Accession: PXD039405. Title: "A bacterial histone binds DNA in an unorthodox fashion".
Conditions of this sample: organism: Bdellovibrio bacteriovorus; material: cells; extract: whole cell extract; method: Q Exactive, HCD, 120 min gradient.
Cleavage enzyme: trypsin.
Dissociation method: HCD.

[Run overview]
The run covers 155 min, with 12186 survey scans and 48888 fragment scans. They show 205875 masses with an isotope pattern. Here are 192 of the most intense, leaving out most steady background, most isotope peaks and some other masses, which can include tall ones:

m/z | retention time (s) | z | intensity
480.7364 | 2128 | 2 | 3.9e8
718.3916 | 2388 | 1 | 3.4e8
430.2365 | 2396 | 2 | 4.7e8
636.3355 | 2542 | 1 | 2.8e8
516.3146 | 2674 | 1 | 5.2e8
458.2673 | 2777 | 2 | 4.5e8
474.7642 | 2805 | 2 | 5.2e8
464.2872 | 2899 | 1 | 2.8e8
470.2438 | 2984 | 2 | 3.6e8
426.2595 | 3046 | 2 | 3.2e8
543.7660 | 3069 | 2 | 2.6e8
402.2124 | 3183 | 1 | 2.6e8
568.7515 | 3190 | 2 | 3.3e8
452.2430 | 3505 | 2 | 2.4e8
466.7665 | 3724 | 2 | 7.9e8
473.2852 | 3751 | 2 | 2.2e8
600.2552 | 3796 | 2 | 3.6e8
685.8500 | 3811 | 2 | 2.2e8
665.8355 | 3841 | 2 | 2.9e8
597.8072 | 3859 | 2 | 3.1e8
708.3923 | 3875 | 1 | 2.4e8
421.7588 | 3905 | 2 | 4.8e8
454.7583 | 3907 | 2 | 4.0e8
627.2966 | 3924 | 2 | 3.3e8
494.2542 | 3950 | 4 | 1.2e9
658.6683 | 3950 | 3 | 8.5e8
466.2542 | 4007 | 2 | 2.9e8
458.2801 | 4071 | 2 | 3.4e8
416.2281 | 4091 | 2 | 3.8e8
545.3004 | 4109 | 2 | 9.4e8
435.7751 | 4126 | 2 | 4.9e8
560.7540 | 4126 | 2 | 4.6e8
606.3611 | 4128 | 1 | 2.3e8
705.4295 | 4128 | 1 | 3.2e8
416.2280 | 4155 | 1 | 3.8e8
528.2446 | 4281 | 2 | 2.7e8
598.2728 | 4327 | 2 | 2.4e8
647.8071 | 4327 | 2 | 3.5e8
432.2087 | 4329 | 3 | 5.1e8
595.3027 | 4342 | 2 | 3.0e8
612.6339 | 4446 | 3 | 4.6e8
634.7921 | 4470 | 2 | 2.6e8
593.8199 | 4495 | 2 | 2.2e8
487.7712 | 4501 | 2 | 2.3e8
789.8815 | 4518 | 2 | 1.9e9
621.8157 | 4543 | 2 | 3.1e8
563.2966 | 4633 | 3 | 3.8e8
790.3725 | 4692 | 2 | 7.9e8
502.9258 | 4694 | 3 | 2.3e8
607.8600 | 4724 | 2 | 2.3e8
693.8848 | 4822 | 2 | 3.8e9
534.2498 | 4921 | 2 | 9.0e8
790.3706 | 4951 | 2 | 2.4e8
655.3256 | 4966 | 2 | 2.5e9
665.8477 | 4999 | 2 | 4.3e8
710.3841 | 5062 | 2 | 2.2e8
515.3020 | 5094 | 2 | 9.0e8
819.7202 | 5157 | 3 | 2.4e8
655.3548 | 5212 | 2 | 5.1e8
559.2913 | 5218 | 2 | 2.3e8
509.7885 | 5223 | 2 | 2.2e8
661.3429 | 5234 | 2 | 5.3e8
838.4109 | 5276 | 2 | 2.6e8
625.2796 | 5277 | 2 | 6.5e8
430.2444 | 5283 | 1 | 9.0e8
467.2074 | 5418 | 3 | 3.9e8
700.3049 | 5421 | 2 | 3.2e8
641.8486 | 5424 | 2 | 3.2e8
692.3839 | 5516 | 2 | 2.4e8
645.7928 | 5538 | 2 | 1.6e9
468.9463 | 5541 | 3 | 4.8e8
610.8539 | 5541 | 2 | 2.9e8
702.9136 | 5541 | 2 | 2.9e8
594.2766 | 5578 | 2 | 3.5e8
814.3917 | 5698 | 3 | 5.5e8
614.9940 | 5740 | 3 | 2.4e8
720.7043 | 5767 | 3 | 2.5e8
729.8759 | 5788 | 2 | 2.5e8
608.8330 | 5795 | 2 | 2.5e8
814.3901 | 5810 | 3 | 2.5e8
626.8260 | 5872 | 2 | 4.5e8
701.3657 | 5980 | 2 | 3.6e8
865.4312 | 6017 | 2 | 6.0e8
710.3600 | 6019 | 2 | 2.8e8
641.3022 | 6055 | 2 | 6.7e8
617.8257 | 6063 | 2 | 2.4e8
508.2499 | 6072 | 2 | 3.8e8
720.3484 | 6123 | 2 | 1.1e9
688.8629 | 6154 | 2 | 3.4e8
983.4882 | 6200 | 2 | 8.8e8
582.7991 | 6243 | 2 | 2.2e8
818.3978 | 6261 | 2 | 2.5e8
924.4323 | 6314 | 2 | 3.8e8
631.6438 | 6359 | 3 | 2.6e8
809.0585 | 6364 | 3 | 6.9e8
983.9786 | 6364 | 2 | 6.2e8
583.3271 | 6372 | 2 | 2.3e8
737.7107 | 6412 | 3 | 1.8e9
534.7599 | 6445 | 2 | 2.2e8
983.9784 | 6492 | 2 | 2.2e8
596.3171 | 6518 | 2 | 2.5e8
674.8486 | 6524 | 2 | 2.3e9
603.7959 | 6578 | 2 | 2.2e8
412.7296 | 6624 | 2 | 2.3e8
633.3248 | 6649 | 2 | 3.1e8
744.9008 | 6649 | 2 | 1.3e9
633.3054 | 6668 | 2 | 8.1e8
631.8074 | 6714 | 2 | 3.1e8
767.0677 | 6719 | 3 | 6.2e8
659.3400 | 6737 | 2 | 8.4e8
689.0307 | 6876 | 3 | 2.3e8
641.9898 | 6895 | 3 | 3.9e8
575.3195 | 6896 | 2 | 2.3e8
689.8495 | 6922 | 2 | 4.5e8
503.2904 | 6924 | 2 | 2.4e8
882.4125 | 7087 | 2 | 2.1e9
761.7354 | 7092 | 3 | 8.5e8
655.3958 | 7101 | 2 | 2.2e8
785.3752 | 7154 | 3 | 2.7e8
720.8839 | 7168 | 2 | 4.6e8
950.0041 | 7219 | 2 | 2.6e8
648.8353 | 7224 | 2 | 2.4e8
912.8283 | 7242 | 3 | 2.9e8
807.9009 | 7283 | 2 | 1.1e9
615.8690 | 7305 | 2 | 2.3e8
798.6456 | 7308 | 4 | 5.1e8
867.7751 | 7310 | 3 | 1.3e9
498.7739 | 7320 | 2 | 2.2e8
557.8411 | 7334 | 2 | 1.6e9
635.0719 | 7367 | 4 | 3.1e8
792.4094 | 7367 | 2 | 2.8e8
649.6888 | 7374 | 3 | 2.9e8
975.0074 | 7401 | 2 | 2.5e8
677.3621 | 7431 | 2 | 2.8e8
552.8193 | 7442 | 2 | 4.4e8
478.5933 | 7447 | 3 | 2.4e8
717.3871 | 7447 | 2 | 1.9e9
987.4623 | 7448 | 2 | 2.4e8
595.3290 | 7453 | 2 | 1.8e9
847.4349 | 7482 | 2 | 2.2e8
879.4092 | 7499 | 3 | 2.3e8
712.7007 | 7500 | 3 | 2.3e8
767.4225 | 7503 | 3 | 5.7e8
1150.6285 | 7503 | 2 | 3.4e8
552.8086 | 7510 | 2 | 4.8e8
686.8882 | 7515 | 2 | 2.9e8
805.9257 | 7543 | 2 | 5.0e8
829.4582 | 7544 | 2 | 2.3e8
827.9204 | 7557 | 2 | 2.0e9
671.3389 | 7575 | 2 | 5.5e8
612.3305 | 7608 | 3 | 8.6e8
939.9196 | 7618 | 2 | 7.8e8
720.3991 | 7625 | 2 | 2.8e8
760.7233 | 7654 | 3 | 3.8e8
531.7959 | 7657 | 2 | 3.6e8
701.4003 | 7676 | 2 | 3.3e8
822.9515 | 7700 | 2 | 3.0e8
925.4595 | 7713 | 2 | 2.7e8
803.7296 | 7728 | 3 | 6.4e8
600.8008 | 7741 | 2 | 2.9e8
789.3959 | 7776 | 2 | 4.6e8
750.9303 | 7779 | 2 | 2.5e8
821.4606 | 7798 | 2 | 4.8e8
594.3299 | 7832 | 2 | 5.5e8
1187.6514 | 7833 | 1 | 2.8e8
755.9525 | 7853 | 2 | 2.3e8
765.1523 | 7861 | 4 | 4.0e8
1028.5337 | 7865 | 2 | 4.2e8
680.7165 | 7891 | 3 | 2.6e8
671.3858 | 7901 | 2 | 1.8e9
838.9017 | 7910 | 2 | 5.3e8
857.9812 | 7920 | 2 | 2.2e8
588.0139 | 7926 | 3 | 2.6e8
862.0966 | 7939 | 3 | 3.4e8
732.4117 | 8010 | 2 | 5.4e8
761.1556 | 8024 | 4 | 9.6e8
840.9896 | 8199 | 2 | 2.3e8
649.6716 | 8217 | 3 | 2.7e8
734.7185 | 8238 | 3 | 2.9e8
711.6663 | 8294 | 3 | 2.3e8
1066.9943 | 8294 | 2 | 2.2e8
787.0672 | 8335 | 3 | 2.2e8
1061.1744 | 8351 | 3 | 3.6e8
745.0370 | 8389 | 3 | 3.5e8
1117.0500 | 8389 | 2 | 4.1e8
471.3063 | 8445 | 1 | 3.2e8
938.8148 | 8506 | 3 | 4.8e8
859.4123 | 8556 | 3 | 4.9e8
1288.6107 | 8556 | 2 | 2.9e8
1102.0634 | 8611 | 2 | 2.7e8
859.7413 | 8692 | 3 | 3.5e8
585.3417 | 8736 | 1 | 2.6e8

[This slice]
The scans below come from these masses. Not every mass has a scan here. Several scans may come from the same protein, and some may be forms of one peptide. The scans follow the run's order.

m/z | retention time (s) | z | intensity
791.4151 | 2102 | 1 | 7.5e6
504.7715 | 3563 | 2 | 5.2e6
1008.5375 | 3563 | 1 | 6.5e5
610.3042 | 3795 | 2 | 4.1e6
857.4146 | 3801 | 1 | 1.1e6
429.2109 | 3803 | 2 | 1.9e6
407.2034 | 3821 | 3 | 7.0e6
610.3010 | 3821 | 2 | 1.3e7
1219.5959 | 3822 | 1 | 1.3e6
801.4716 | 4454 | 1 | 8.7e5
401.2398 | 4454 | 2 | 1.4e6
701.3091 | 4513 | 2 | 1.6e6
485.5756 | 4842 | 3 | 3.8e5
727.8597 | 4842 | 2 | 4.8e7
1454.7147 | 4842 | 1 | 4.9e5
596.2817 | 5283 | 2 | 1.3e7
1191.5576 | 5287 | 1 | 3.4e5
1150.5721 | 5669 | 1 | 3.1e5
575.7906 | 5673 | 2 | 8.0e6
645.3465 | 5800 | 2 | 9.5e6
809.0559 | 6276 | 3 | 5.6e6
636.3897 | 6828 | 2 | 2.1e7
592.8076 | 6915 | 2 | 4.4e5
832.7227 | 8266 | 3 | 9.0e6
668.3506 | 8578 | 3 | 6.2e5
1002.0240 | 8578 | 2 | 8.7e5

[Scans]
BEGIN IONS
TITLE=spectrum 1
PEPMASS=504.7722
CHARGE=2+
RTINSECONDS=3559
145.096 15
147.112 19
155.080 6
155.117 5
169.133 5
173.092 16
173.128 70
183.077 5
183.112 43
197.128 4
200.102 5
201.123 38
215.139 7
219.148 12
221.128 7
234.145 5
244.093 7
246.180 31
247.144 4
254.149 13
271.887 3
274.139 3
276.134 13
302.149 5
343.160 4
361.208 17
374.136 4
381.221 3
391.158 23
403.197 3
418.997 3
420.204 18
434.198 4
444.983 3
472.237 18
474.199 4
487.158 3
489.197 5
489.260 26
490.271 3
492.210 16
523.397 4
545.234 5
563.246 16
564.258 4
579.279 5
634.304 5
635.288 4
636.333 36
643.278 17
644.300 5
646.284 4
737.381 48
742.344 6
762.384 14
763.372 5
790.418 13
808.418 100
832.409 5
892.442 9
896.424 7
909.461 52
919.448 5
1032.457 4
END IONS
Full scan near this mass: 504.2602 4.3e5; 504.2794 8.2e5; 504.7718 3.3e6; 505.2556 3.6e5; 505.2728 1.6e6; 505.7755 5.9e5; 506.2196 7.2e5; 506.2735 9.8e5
Possible peptides:
1. VTATFQDVK (very high, 99%)
Protein: Activator of Hsp90 ATPase homologue 1/2-like C-terminal domain-containing protein (Bd3667, Q6MH87)
Interpreted peaks: 145.10 (internal TA-CO) | 147.11 (y1) | 155.08 (internal TA-H2O) | 173.09 (internal TA) | 173.13 (a2) | 183.11 (b2-H2O) | 201.12 (b2) | 244.09 (internal QD) | 246.18 (y2) | 254.15 (b3-H2O) | 274.14 (internal TAT) | 276.13 (internal FQ) | 343.16 (internal QDV) | 361.21 (y3) | 391.16 (internal FQD) | 472.24 (y4-NH3) | 489.26 (y4) | 492.21 (internal TFQD) | 636.33 (y5) | 737.38 (y6) | 808.42 (y7) | 892.44 (y8-NH3) | 909.46 (y8)

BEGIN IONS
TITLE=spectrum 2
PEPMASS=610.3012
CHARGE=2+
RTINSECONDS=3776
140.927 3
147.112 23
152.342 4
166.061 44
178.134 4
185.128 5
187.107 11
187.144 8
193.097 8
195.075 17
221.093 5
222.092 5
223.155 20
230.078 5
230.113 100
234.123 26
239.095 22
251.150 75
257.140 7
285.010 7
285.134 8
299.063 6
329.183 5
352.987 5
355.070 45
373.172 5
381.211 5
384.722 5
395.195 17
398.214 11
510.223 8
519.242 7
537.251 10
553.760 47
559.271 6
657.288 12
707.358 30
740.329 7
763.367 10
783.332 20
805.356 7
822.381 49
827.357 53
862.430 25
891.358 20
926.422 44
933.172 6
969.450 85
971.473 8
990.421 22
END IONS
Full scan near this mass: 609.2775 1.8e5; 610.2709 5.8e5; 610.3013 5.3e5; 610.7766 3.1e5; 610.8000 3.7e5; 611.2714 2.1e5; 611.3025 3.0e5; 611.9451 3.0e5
Possible peptides:
1. IHFDGLSSSEK (very high, 99%)
Protein: PilZ domain-containing protein (Bd2524, Q6MK86)
Interpreted peaks: 147.11 (y1) | 223.16 (a2) | 251.15 (b2) | 257.14 (internal HF-CO) | 285.13 (internal HF) | 373.17 (internal DGLS) | 398.21 (b3) | 519.24 (y5-H2O) | 537.25 (y5) | 553.76 (y10++) | 707.36 (y7) | 805.36 (y8-NH3) | 822.38 (y8) | 969.45 (y9)
Probably mixed in: TQVSM[+15.9949]FDM[+15.9949]TK (2+, m/z 610.27): 230.11 (b2) | 329.18 (b3) | 395.20 (y3) | 510.22 (y4) | 657.29 (y5) | 891.36 (y7) | 990.42 (y8)

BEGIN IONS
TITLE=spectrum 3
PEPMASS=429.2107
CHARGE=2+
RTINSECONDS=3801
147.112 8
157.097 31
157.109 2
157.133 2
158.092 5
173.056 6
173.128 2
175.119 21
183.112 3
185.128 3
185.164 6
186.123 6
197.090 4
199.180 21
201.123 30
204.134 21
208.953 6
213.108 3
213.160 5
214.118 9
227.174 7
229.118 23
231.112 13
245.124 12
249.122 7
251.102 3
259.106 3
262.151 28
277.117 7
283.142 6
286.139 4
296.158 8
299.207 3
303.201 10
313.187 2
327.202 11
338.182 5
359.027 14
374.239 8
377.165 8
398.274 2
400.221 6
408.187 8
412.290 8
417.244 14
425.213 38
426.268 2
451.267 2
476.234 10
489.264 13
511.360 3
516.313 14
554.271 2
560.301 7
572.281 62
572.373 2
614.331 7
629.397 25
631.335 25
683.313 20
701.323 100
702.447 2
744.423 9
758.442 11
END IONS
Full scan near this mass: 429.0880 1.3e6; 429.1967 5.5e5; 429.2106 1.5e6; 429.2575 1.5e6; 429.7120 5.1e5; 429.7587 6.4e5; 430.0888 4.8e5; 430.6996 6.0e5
Possible peptides:
1. GVEFYSR (very high, 99%)
Protein: Activator of Hsp90 ATPase homologue 1/2-like C-terminal domain-containing protein (Bd3667, Q6MH87)
Interpreted peaks: 157.10 (b2) | 157.11 (y1-H2O) | 158.09 (y1-NH3) | 175.12 (y1) | 245.12 (y2-NH3) | 249.12 (internal EF-CO) | 251.10 (internal YS) | 259.11 (internal EF-H2O) | 262.15 (y2) | 277.12 (internal EF) | 286.14 (b3) | 408.19 (y3-NH3) | 425.21 (y3) | 554.27 (y4-H2O) | 572.28 (y4) | 701.32 (y5)
Probably mixed in: VEIVNVGK (2+, m/z 429.26): 147.11 (y1) | 204.13 (y2) | 229.12 (b2) | 303.20 (y3) | 417.24 (y4) | 516.31 (y5) | 629.40 (y6) | 758.44 (y7)

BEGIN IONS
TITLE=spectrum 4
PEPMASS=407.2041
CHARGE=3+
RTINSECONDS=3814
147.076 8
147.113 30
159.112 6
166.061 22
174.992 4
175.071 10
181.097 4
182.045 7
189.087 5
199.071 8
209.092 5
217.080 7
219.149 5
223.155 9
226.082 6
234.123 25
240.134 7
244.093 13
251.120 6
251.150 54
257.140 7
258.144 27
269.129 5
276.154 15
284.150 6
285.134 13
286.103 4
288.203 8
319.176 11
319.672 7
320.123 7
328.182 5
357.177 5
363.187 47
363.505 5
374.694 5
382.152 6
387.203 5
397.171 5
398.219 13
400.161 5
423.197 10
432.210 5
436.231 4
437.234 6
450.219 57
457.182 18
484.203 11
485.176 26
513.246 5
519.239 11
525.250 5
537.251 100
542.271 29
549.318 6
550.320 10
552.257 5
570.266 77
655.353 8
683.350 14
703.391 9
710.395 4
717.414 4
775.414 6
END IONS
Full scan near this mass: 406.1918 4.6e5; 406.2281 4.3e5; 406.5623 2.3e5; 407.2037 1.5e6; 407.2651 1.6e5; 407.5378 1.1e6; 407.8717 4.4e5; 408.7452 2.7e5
Same neutral mass as scan 2, in a different charge state. Recurring here: that scan's b2, b3, y1 and y5.
Possible peptides:
1. IHFDGLSSSEK (very high, 99%)
Protein: PilZ domain-containing protein (Bd2524, Q6MK86)
Interpreted peaks: 147.08 (internal SS-CO) | 147.11 (y1) | 175.07 (internal SS) | 189.09 (internal SE-CO) | 199.07 (internal SE-H2O) | 217.08 (internal SE) | 223.16 (a2) | 251.15 (b2) | 257.14 (internal HF-CO) | 258.14 (y2-H2O) | 269.13 (y5++) | 276.15 (y2) | 285.13 (internal HF) | 320.12 (internal FDG) | 363.19 (y3) | 398.22 (b3) | 400.16 (internal HFD) | 432.21 (y4-H2O) | 450.22 (y4) | 457.18 (internal HFDG) | 513.25 (b4) | 519.24 (y5-H2O) | 537.25 (y5) | 542.27 (a5) | 552.26 (b5-H2O) | 570.27 (b5) | 655.35 (a6) | 683.35 (b6)

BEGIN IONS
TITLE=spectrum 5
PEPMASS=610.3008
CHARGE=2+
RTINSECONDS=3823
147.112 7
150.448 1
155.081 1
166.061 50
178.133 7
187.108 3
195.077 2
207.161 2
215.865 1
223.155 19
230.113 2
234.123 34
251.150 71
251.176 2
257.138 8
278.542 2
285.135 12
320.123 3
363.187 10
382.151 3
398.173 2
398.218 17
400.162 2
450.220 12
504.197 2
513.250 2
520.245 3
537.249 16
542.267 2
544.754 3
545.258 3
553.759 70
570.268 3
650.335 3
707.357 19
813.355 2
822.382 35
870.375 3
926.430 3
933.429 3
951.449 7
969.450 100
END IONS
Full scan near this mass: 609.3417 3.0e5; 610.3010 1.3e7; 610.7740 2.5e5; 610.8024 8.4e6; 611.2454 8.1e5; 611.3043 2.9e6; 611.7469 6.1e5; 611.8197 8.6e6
The same precursor as scan 2. Shared peaks include that scan's b2, b3, y1, y5, y7, y8, y9 and y10++.
Possible peptides:
1. IHFDGLSSSEK (very high, 99%)
Protein: PilZ domain-containing protein (Bd2524, Q6MK86)
Interpreted peaks: 147.11 (y1) | 223.16 (a2) | 251.15 (b2) | 257.14 (internal HF-CO) | 285.14 (internal HF) | 320.12 (internal FDG) | 363.19 (y3) | 398.22 (b3) | 400.16 (internal HFD) | 450.22 (y4) | 513.25 (b4) | 537.25 (y5) | 544.75 (y10-H2O++) | 545.26 (y10-H2O++ isotope) | 553.76 (y10++) | 570.27 (b5) | 650.34 (y6) | 707.36 (y7) | 822.38 (y8) | 926.43 (b9-H2O) | 951.45 (y9-H2O) | 969.45 (y9)

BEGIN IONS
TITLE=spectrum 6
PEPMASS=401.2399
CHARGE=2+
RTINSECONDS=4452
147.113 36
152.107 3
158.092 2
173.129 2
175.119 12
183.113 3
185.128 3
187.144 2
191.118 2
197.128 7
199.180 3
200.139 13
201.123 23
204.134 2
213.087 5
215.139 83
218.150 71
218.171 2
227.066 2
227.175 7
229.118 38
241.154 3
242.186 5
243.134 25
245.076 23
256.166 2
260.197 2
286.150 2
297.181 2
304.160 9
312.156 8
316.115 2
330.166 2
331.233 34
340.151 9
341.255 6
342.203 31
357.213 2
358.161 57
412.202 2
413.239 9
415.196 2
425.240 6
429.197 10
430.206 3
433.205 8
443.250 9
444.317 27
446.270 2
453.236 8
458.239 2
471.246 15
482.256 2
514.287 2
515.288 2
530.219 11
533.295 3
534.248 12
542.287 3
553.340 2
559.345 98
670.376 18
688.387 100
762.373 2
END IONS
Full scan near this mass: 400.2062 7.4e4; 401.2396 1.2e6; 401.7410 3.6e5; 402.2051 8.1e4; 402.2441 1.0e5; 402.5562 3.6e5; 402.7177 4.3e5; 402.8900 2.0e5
Possible peptides:
1. LEDLLAK (very high, 99%)
Protein: Activator of Hsp90 ATPase homologue 1/2-like C-terminal domain-containing protein (Bd3667, Q6MH87)
Interpreted peaks: 147.11 (y1) | 185.13 (internal LA) | 199.18 (internal LL-CO) | 200.14 (y2-H2O) | 201.12 (y2-NH3) | 215.14 (a2) | 218.15 (y2) | 227.07 (internal ED-H2O) | 227.18 (internal LL) | 229.12 (internal DL) | 243.13 (b2) | 245.08 (internal ED) | 330.17 (a3) | 331.23 (y3) | 340.15 (b3-H2O) | 342.20 (internal DLL) | 358.16 (b3) | 413.24 (internal DLLA) | 443.25 (a4) | 444.32 (y4) | 453.24 (b4-H2O) | 471.25 (b4) | 559.35 (y5) | 670.38 (y6-H2O) | 688.39 (y6)

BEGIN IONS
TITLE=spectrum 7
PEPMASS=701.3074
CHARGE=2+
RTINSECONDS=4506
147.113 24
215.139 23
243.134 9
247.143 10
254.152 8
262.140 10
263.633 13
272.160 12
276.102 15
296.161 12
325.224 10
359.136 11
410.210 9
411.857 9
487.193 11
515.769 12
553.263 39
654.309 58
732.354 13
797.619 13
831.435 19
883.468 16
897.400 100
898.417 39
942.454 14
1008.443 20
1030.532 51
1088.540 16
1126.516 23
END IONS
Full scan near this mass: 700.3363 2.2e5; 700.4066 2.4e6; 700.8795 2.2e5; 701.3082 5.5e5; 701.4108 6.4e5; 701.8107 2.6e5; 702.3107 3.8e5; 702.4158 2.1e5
Possible peptides:
1. AGM[+15.9949]TQGWTGSFDK (very high, 99%)
Protein: Activator of Hsp90 ATPase homologue 1/2-like C-terminal domain-containing protein (Bd3667, Q6MH87)
Interpreted peaks: 147.11 (y1) | 262.14 (y2) | 276.10 (b3) | 359.14 (b4-H2O) | 487.19 (b5-H2O) | 553.26 (y5) | 654.31 (y6) | 1008.44 (y9-NH3) | 1126.52 (y10)

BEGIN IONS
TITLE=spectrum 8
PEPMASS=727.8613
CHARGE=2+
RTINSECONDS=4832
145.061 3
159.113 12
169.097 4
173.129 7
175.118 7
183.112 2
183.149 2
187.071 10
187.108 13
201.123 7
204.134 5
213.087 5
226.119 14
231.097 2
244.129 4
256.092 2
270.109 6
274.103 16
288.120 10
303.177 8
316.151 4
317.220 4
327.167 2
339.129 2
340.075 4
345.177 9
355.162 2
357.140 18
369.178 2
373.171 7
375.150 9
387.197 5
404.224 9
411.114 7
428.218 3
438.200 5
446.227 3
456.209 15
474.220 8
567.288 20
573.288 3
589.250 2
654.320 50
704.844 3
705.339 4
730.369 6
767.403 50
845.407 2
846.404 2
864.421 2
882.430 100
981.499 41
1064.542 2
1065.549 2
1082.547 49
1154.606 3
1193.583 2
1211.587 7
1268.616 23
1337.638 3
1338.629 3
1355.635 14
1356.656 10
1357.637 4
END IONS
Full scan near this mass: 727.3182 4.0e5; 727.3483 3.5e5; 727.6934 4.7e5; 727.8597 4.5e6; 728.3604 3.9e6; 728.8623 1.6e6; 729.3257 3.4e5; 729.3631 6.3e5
Possible peptides:
1. VSGETVDLSYTGAR (very high, 99%)
Protein: PilZ domain-containing protein (Bd2524, Q6MK86)
Interpreted peaks: 145.06 (internal SG) | 159.11 (a2) | 169.10 (b2-H2O) | 173.13 (internal TV-CO) | 175.12 (y1) | 183.11 (internal TV-H2O) | 187.07 (internal GE) | 187.11 (b2) | 201.12 (internal TV) | 213.09 (internal ET-H2O) | 226.12 (b3-H2O) | 231.10 (internal ET) | 244.13 (b3) | 256.09 (internal SGE-H2O) | 270.11 (internal GET-H2O) | 274.10 (internal SGE) | 288.12 (internal GET) | 303.18 (y3) | 316.15 (internal TVD) | 345.18 (a4) | 355.16 (b4-H2O) | 373.17 (b4) | 375.15 (internal SGET) | 387.20 (y4-NH3) | 404.22 (y4) | 446.23 (a5) | 456.21 (b5-H2O) | 474.22 (b5) | 567.29 (y5) | 573.29 (b6) | 654.32 (y6) | 767.40 (y7) | 864.42 (y8-H2O) | 882.43 (y8) | 981.50 (y9) | 1064.54 (y10-H2O) | 1065.55 (y10-H2O isotope) | 1082.55 (y10) | 1193.58 (y11-H2O) | 1211.59 (y11) | 1268.62 (y12) | 1337.64 (y13-H2O) | 1355.64 (y13)

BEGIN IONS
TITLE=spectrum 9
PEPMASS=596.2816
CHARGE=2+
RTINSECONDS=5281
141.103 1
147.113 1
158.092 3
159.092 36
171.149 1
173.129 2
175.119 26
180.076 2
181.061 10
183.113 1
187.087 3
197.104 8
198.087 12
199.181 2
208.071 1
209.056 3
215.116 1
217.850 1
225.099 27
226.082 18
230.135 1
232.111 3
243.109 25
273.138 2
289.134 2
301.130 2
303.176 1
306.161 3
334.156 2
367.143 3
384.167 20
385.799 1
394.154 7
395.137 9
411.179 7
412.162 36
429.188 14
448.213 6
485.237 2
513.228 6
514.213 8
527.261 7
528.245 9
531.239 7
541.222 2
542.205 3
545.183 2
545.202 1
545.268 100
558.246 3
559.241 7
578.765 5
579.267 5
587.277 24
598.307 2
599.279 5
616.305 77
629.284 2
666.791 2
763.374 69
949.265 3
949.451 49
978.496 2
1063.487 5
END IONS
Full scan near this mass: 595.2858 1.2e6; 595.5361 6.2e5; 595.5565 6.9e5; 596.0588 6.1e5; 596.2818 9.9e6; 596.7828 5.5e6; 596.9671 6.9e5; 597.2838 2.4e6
Possible peptides:
1. QNWFAPTGDR (very high, 99%)
Protein: PilZ domain-containing protein (Bd2524, Q6MK86)
Interpreted peaks: 158.09 (y1-NH3) | 159.09 (immonium W) | 175.12 (y1) | 215.12 (a2) | 225.10 (b2-H2O) | 226.08 (b2-NH3) | 243.11 (b2) | 273.14 (y5++) | 301.13 (internal NW) | 306.16 (internal WF-CO) | 334.16 (internal WF) | 411.18 (b3-H2O) | 412.16 (b3-NH3) | 429.19 (b3) | 448.21 (y4) | 527.26 (y5-H2O) | 528.25 (y5-NH3) | 545.27 (y5) | 558.25 (b4-H2O) | 587.28 (prec-H2O++) | 599.28 (y6-NH3) | 616.31 (y6) | 629.28 (b5-H2O) | 763.37 (y7) | 949.45 (y8) | 1063.49 (y9)

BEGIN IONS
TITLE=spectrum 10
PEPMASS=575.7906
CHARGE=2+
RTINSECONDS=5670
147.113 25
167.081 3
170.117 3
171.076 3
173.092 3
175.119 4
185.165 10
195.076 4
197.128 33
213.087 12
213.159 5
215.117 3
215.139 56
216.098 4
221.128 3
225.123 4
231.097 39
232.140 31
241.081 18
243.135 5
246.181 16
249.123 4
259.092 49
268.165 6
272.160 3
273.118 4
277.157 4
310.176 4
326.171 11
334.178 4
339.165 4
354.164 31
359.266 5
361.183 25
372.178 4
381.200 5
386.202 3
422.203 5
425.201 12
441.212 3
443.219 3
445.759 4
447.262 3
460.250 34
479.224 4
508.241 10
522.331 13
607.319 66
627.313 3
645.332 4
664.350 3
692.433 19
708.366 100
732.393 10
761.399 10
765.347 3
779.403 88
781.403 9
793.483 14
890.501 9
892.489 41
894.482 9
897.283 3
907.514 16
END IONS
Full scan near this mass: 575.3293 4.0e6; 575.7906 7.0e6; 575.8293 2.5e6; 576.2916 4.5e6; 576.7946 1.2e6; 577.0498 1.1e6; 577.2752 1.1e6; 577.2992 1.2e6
Possible peptides:
1. EELATFVEGR (very high, 99%)
Protein: Activator of Hsp90 ATPase homologue 1/2-like C-terminal domain-containing protein (Bd3667, Q6MH87)
Interpreted peaks: 173.09 (internal AT) | 175.12 (y1) | 221.13 (internal TF-CO) | 231.10 (a2) | 232.14 (y2) | 241.08 (b2-H2O) | 249.12 (internal TF) | 259.09 (b2) | 354.16 (b3-H2O) | 361.18 (y3) | 372.18 (b3) | 381.20 (y7-H2O++) | 425.20 (b4-H2O) | 460.25 (y4) | 607.32 (y5) | 708.37 (y6) | 761.40 (y7-H2O) | 779.40 (y7) | 892.49 (y8)
Probably mixed in: EINTGIYIVK (2+, m/z 575.33): 147.11 (y1) | 243.14 (b2) | 246.18 (y2) | 359.27 (y3) | 522.33 (y4) | 692.43 (y6) | 793.48 (y7)

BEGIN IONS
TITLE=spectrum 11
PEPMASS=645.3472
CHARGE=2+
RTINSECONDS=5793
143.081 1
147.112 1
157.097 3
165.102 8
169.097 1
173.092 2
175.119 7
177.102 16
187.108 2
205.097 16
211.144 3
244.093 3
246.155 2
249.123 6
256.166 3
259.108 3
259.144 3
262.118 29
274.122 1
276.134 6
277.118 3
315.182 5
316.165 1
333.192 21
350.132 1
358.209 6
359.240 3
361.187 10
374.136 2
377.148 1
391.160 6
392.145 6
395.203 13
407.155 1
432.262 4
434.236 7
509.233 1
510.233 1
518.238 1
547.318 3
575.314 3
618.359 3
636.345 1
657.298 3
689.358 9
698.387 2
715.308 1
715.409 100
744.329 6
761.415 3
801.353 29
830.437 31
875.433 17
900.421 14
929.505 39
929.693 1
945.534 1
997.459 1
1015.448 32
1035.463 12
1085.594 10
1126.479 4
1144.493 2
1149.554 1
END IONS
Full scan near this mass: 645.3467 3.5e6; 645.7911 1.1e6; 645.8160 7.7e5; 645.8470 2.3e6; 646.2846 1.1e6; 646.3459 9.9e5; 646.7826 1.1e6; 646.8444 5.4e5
Possible peptides:
1. GFGVVDPAISTAR (very high, 99%)
Protein: PilZ domain-containing protein (Bd2524, Q6MK86)
Interpreted peaks: 157.10 (internal GV) | 169.10 (internal PA) | 173.09 (internal TA) | 175.12 (y1) | 177.10 (a2) | 205.10 (b2) | 246.16 (y2) | 256.17 (internal GVV) | 262.12 (b3) | 333.19 (a4) | 358.21 (y7++) | 361.19 (b4) | 434.24 (y4) | 547.32 (y5) | 618.36 (y6) | 636.35 (prec-H2O++) | 698.39 (y7-NH3) | 715.41 (y7) | 830.44 (y8) | 929.51 (y9) | 1085.59 (y11)
Probably mixed in: FQDVGSFDYGR (2+, m/z 645.79): 276.13 (b2) | 391.16 (b3) | 395.20 (y3) | 510.23 (y4) | 657.30 (y5) | 744.33 (y6) | 801.35 (y7) | 900.42 (y8) | 1015.45 (y9)

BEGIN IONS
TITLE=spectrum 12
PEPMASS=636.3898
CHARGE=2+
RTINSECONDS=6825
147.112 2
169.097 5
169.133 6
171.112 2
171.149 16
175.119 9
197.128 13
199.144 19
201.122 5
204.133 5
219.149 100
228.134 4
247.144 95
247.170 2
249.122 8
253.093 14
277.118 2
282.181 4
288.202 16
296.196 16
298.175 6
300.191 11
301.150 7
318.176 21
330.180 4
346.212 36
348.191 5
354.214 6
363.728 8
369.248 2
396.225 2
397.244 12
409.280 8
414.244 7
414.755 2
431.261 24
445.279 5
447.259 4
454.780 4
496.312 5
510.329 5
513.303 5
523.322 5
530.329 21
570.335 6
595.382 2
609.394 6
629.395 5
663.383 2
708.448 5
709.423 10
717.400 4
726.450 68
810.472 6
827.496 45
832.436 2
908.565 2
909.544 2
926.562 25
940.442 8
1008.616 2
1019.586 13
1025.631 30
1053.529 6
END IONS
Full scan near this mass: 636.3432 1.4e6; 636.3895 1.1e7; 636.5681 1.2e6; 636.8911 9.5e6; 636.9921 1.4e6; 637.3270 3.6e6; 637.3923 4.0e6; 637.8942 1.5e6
Possible peptides:
1. FVVVTPVVLNGK (very high, 99%)
Protein: PilZ domain-containing protein (Bd2524, Q6MK86)
Interpreted peaks: 147.11 (y1) | 169.13 (internal PV-CO) | 171.15 (internal VV-CO) | 197.13 (internal PV) | 199.14 (internal VV) | 201.12 (internal VT) | 204.13 (y2) | 219.15 (a2) | 228.13 (internal LN) | 247.14 (b2) | 282.18 (internal VVT-H2O) | 296.20 (internal PVV) | 298.18 (internal VTP) | 300.19 (internal VVT) | 301.15 (y3-NH3) | 318.18 (y3) | 346.21 (b3) | 363.73 (y7++) | 397.24 (internal VVTP) | 409.28 (internal PVVL) | 431.26 (y4) | 445.28 (b4) | 454.78 (y9-H2O++) | 513.30 (y5-NH3) | 523.32 (internal PVVLN) | 530.33 (y5) | 629.40 (y6) | 709.42 (y7-NH3) | 726.45 (y7) | 810.47 (y8-NH3) | 827.50 (y8) | 909.54 (y9-NH3) | 926.56 (y9) | 1008.62 (y10-NH3) | 1025.63 (y10)

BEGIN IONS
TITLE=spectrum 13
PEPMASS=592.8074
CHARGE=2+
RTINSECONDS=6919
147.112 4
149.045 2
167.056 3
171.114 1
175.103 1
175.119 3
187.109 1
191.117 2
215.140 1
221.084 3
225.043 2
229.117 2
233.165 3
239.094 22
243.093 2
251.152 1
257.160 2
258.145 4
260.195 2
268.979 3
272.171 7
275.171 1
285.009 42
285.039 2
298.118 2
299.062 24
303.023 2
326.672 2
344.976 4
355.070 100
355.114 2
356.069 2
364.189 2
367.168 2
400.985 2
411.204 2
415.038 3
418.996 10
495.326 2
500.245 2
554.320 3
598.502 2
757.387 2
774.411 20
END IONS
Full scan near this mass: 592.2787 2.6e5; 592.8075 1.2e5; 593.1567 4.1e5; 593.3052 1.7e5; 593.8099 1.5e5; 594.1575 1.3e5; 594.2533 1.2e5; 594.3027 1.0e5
Possible peptides:
1. [-17.0265]-QWLGSQNLQK (low, 60%)
Protein: PilZ domain-containing protein (Bd2524, Q6MK86), if the peptide is right
Interpreted peaks: 147.11 (y1) | 257.16 (y2-H2O) | 258.15 (y2-NH3) | 275.17 (y2) | 298.12 (b2) | 411.20 (b3) | 757.39 (y7-NH3) | 774.41 (y7)

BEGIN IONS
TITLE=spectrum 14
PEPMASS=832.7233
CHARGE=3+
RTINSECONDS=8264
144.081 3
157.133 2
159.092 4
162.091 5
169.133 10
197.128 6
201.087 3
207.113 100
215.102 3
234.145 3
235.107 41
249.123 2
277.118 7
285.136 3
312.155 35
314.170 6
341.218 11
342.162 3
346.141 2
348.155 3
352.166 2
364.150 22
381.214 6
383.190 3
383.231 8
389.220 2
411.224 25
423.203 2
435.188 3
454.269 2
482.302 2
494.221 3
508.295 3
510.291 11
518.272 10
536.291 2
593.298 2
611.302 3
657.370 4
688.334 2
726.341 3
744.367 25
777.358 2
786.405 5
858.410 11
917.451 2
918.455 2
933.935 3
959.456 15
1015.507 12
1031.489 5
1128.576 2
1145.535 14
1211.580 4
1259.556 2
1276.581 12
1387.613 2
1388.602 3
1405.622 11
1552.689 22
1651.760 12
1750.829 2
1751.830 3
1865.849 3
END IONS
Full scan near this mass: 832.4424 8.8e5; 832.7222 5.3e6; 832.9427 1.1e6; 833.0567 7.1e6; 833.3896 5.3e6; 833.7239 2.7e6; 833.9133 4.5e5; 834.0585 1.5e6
Possible peptides:
1. SFEAPVDVVFEMWTNPEHFSK (very high, 99%)
Protein: Activator of Hsp90 ATPase homologue 1/2-like C-terminal domain-containing protein (Bd3667, Q6MH87)
Interpreted peaks: 159.09 (immonium W) | 169.13 (internal PV-CO) | 197.13 (internal PV) | 201.09 (internal EA) | 207.11 (a2) | 215.10 (internal VD) | 234.15 (y2) | 235.11 (b2) | 249.12 (internal FE-CO) | 277.12 (internal FE) | 285.14 (internal HF) | 312.16 (internal PVD) | 314.17 (internal VDV) | 346.14 (b3-H2O) | 348.16 (internal FEA) | 364.15 (b3) | 381.21 (y3) | 383.19 (internal APVD) | 411.22 (internal PVDV) | 435.19 (b4) | 510.29 (internal PVDVV) | 518.27 (y4) | 744.37 (y6) | 858.41 (y7) | 959.46 (y8) | 1031.49 (y17++) | 1145.54 (y9) | 1259.56 (y10-NH3) | 1276.58 (y10) | 1387.61 (y11-H2O) | 1388.60 (y11-NH3) | 1405.62 (y11) | 1552.69 (y12) | 1651.76 (y13) | 1750.83 (y14) | 1751.83 (y14 isotope) | 1865.85 (y15)
Probably mixed in: AIFGFIPDSDLFPPK (2+, m/z 832.44): 341.22 (y3) | 389.22 (b4) | 918.46 (y8) | 1015.51 (y9)

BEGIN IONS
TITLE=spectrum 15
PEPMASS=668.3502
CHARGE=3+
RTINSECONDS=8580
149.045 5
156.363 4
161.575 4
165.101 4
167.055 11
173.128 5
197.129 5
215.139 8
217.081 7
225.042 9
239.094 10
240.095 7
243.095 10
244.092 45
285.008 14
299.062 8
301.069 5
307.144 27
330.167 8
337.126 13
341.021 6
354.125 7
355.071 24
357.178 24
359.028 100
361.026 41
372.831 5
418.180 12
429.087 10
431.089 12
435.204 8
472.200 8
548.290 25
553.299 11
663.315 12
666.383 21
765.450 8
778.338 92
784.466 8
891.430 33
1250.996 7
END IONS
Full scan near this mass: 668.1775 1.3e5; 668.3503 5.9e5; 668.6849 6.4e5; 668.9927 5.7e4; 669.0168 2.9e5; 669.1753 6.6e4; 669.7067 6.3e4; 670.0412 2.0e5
Possible peptides:
1. DQLLTLVLSEIN[+0.9840]DIQC[+57.0215]K (high, 90%)
Protein: PilZ domain-containing protein (Bd2524, Q6MK86)
Interpreted peaks: 197.13 (internal LT-H2O) | 215.14 (internal LT) | 217.08 (internal SE) | 244.09 (b2) | 307.14 (y2) | 330.17 (internal LSE) | 357.18 (b3) | 418.18 (y3-NH3) | 435.20 (y3) | 548.29 (y4) | 553.30 (b5-H2O) | 663.32 (y5) | 666.38 (b6-H2O) | 765.45 (b7-H2O) | 778.34 (y6) | 891.43 (y7)

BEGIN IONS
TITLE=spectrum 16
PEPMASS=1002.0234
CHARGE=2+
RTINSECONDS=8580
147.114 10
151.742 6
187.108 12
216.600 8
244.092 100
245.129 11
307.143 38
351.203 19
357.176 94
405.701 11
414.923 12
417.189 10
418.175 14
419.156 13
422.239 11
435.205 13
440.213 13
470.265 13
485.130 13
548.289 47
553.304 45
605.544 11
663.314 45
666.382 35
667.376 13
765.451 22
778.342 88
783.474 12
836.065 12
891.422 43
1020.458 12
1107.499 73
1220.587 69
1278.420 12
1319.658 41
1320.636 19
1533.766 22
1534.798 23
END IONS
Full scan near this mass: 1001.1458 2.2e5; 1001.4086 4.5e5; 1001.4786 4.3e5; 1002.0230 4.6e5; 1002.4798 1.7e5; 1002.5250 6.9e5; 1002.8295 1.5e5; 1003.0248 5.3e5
The same neutral mass as scan 15, at another charge and at about the same time. Shared peaks include that scan's b2, b3, y2, y3, y4, y5, y6 and y7.
Possible peptides:
1. DQLLTLVLSEIN[+0.9840]DIQC[+57.0215]K (very high, 99%)
Protein: PilZ domain-containing protein (Bd2524, Q6MK86)
Interpreted peaks: 147.11 (y1) | 244.09 (b2) | 307.14 (y2) | 357.18 (b3) | 417.19 (y3-H2O) | 418.18 (y3-NH3) | 435.21 (y3) | 470.27 (b4) | 548.29 (y4) | 553.30 (b5-H2O) | 663.31 (y5) | 666.38 (b6-H2O) | 667.38 (b6-NH3) | 765.45 (b7-H2O) | 778.34 (y6) | 783.47 (b7) | 891.42 (y7) | 1020.46 (y8) | 1107.50 (y9) | 1220.59 (y10) | 1319.66 (y11) | 1533.77 (y13)

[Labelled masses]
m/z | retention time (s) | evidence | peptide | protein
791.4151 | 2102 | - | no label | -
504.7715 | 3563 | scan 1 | VTATFQDVK | Activator of Hsp90 ATPase homologue 1/2-like C-terminal domain-containing protein (Q6MH87)
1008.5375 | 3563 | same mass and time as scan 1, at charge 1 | VTATFQDVK | Activator of Hsp90 ATPase homologue 1/2-like C-terminal domain-containing protein (Q6MH87)
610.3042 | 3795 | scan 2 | IHFDGLSSSEK | PilZ domain-containing protein (Q6MK86)
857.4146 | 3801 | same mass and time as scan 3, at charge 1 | GVEFYSR | Activator of Hsp90 ATPase homologue 1/2-like C-terminal domain-containing protein (Q6MH87)
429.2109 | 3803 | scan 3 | GVEFYSR | Activator of Hsp90 ATPase homologue 1/2-like C-terminal domain-containing protein (Q6MH87)
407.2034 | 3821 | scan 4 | IHFDGLSSSEK | PilZ domain-containing protein (Q6MK86)
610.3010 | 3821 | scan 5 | IHFDGLSSSEK | PilZ domain-containing protein (Q6MK86)
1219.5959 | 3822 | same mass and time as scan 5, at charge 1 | IHFDGLSSSEK | PilZ domain-containing protein (Q6MK86)
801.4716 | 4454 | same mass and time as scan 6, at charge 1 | LEDLLAK | Activator of Hsp90 ATPase homologue 1/2-like C-terminal domain-containing protein (Q6MH87)
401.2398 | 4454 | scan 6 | LEDLLAK | Activator of Hsp90 ATPase homologue 1/2-like C-terminal domain-containing protein (Q6MH87)
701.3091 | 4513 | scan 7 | AGM[+15.9949]TQGWTGSFDK | Activator of Hsp90 ATPase homologue 1/2-like C-terminal domain-containing protein (Q6MH87)
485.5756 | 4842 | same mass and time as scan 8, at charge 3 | VSGETVDLSYTGAR | PilZ domain-containing protein (Q6MK86)
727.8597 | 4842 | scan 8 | VSGETVDLSYTGAR | PilZ domain-containing protein (Q6MK86)
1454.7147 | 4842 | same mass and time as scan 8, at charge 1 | VSGETVDLSYTGAR | PilZ domain-containing protein (Q6MK86)
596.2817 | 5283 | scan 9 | QNWFAPTGDR | PilZ domain-containing protein (Q6MK86)
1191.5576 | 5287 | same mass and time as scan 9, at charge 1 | QNWFAPTGDR | PilZ domain-containing protein (Q6MK86)
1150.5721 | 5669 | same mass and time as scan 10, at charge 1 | EELATFVEGR | Activator of Hsp90 ATPase homologue 1/2-like C-terminal domain-containing protein (Q6MH87)
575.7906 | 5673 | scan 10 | EELATFVEGR | Activator of Hsp90 ATPase homologue 1/2-like C-terminal domain-containing protein (Q6MH87)
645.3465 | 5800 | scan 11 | GFGVVDPAISTAR | PilZ domain-containing protein (Q6MK86)
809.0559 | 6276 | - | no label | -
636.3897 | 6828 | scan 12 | FVVVTPVVLNGK | PilZ domain-containing protein (Q6MK86)
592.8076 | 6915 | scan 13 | [-17.0265]-QWLGSQNLQK (uncertain) | PilZ domain-containing protein (Q6MK86), if the peptide is right
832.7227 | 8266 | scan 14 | SFEAPVDVVFEMWTNPEHFSK | Activator of Hsp90 ATPase homologue 1/2-like C-terminal domain-containing protein (Q6MH87)
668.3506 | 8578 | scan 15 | DQLLTLVLSEIN[+0.9840]DIQC[+57.0215]K | PilZ domain-containing protein (Q6MK86)
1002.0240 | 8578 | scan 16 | DQLLTLVLSEIN[+0.9840]DIQC[+57.0215]K | PilZ domain-containing protein (Q6MK86)

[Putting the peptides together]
- Scans 1, 3, 6, 7, 10 and 14: 6 peptides of Activator of Hsp90 ATPase homologue 1/2-like C-terminal domain-containing protein (Bd3667, Q6MH87). These scans cover residues 100-108, 163-183, 214-220 and 287-316 of its 317 residues.
- Scans 2, 4, 5, 8, 9, 11, 12, 15 and 16: 6 peptides of PilZ domain-containing protein (Bd2524, Q6MK86). These scans cover residues 84-96, 123-158, 171-187 and 200-210 of its 225 residues. Scan 13 may belong here too.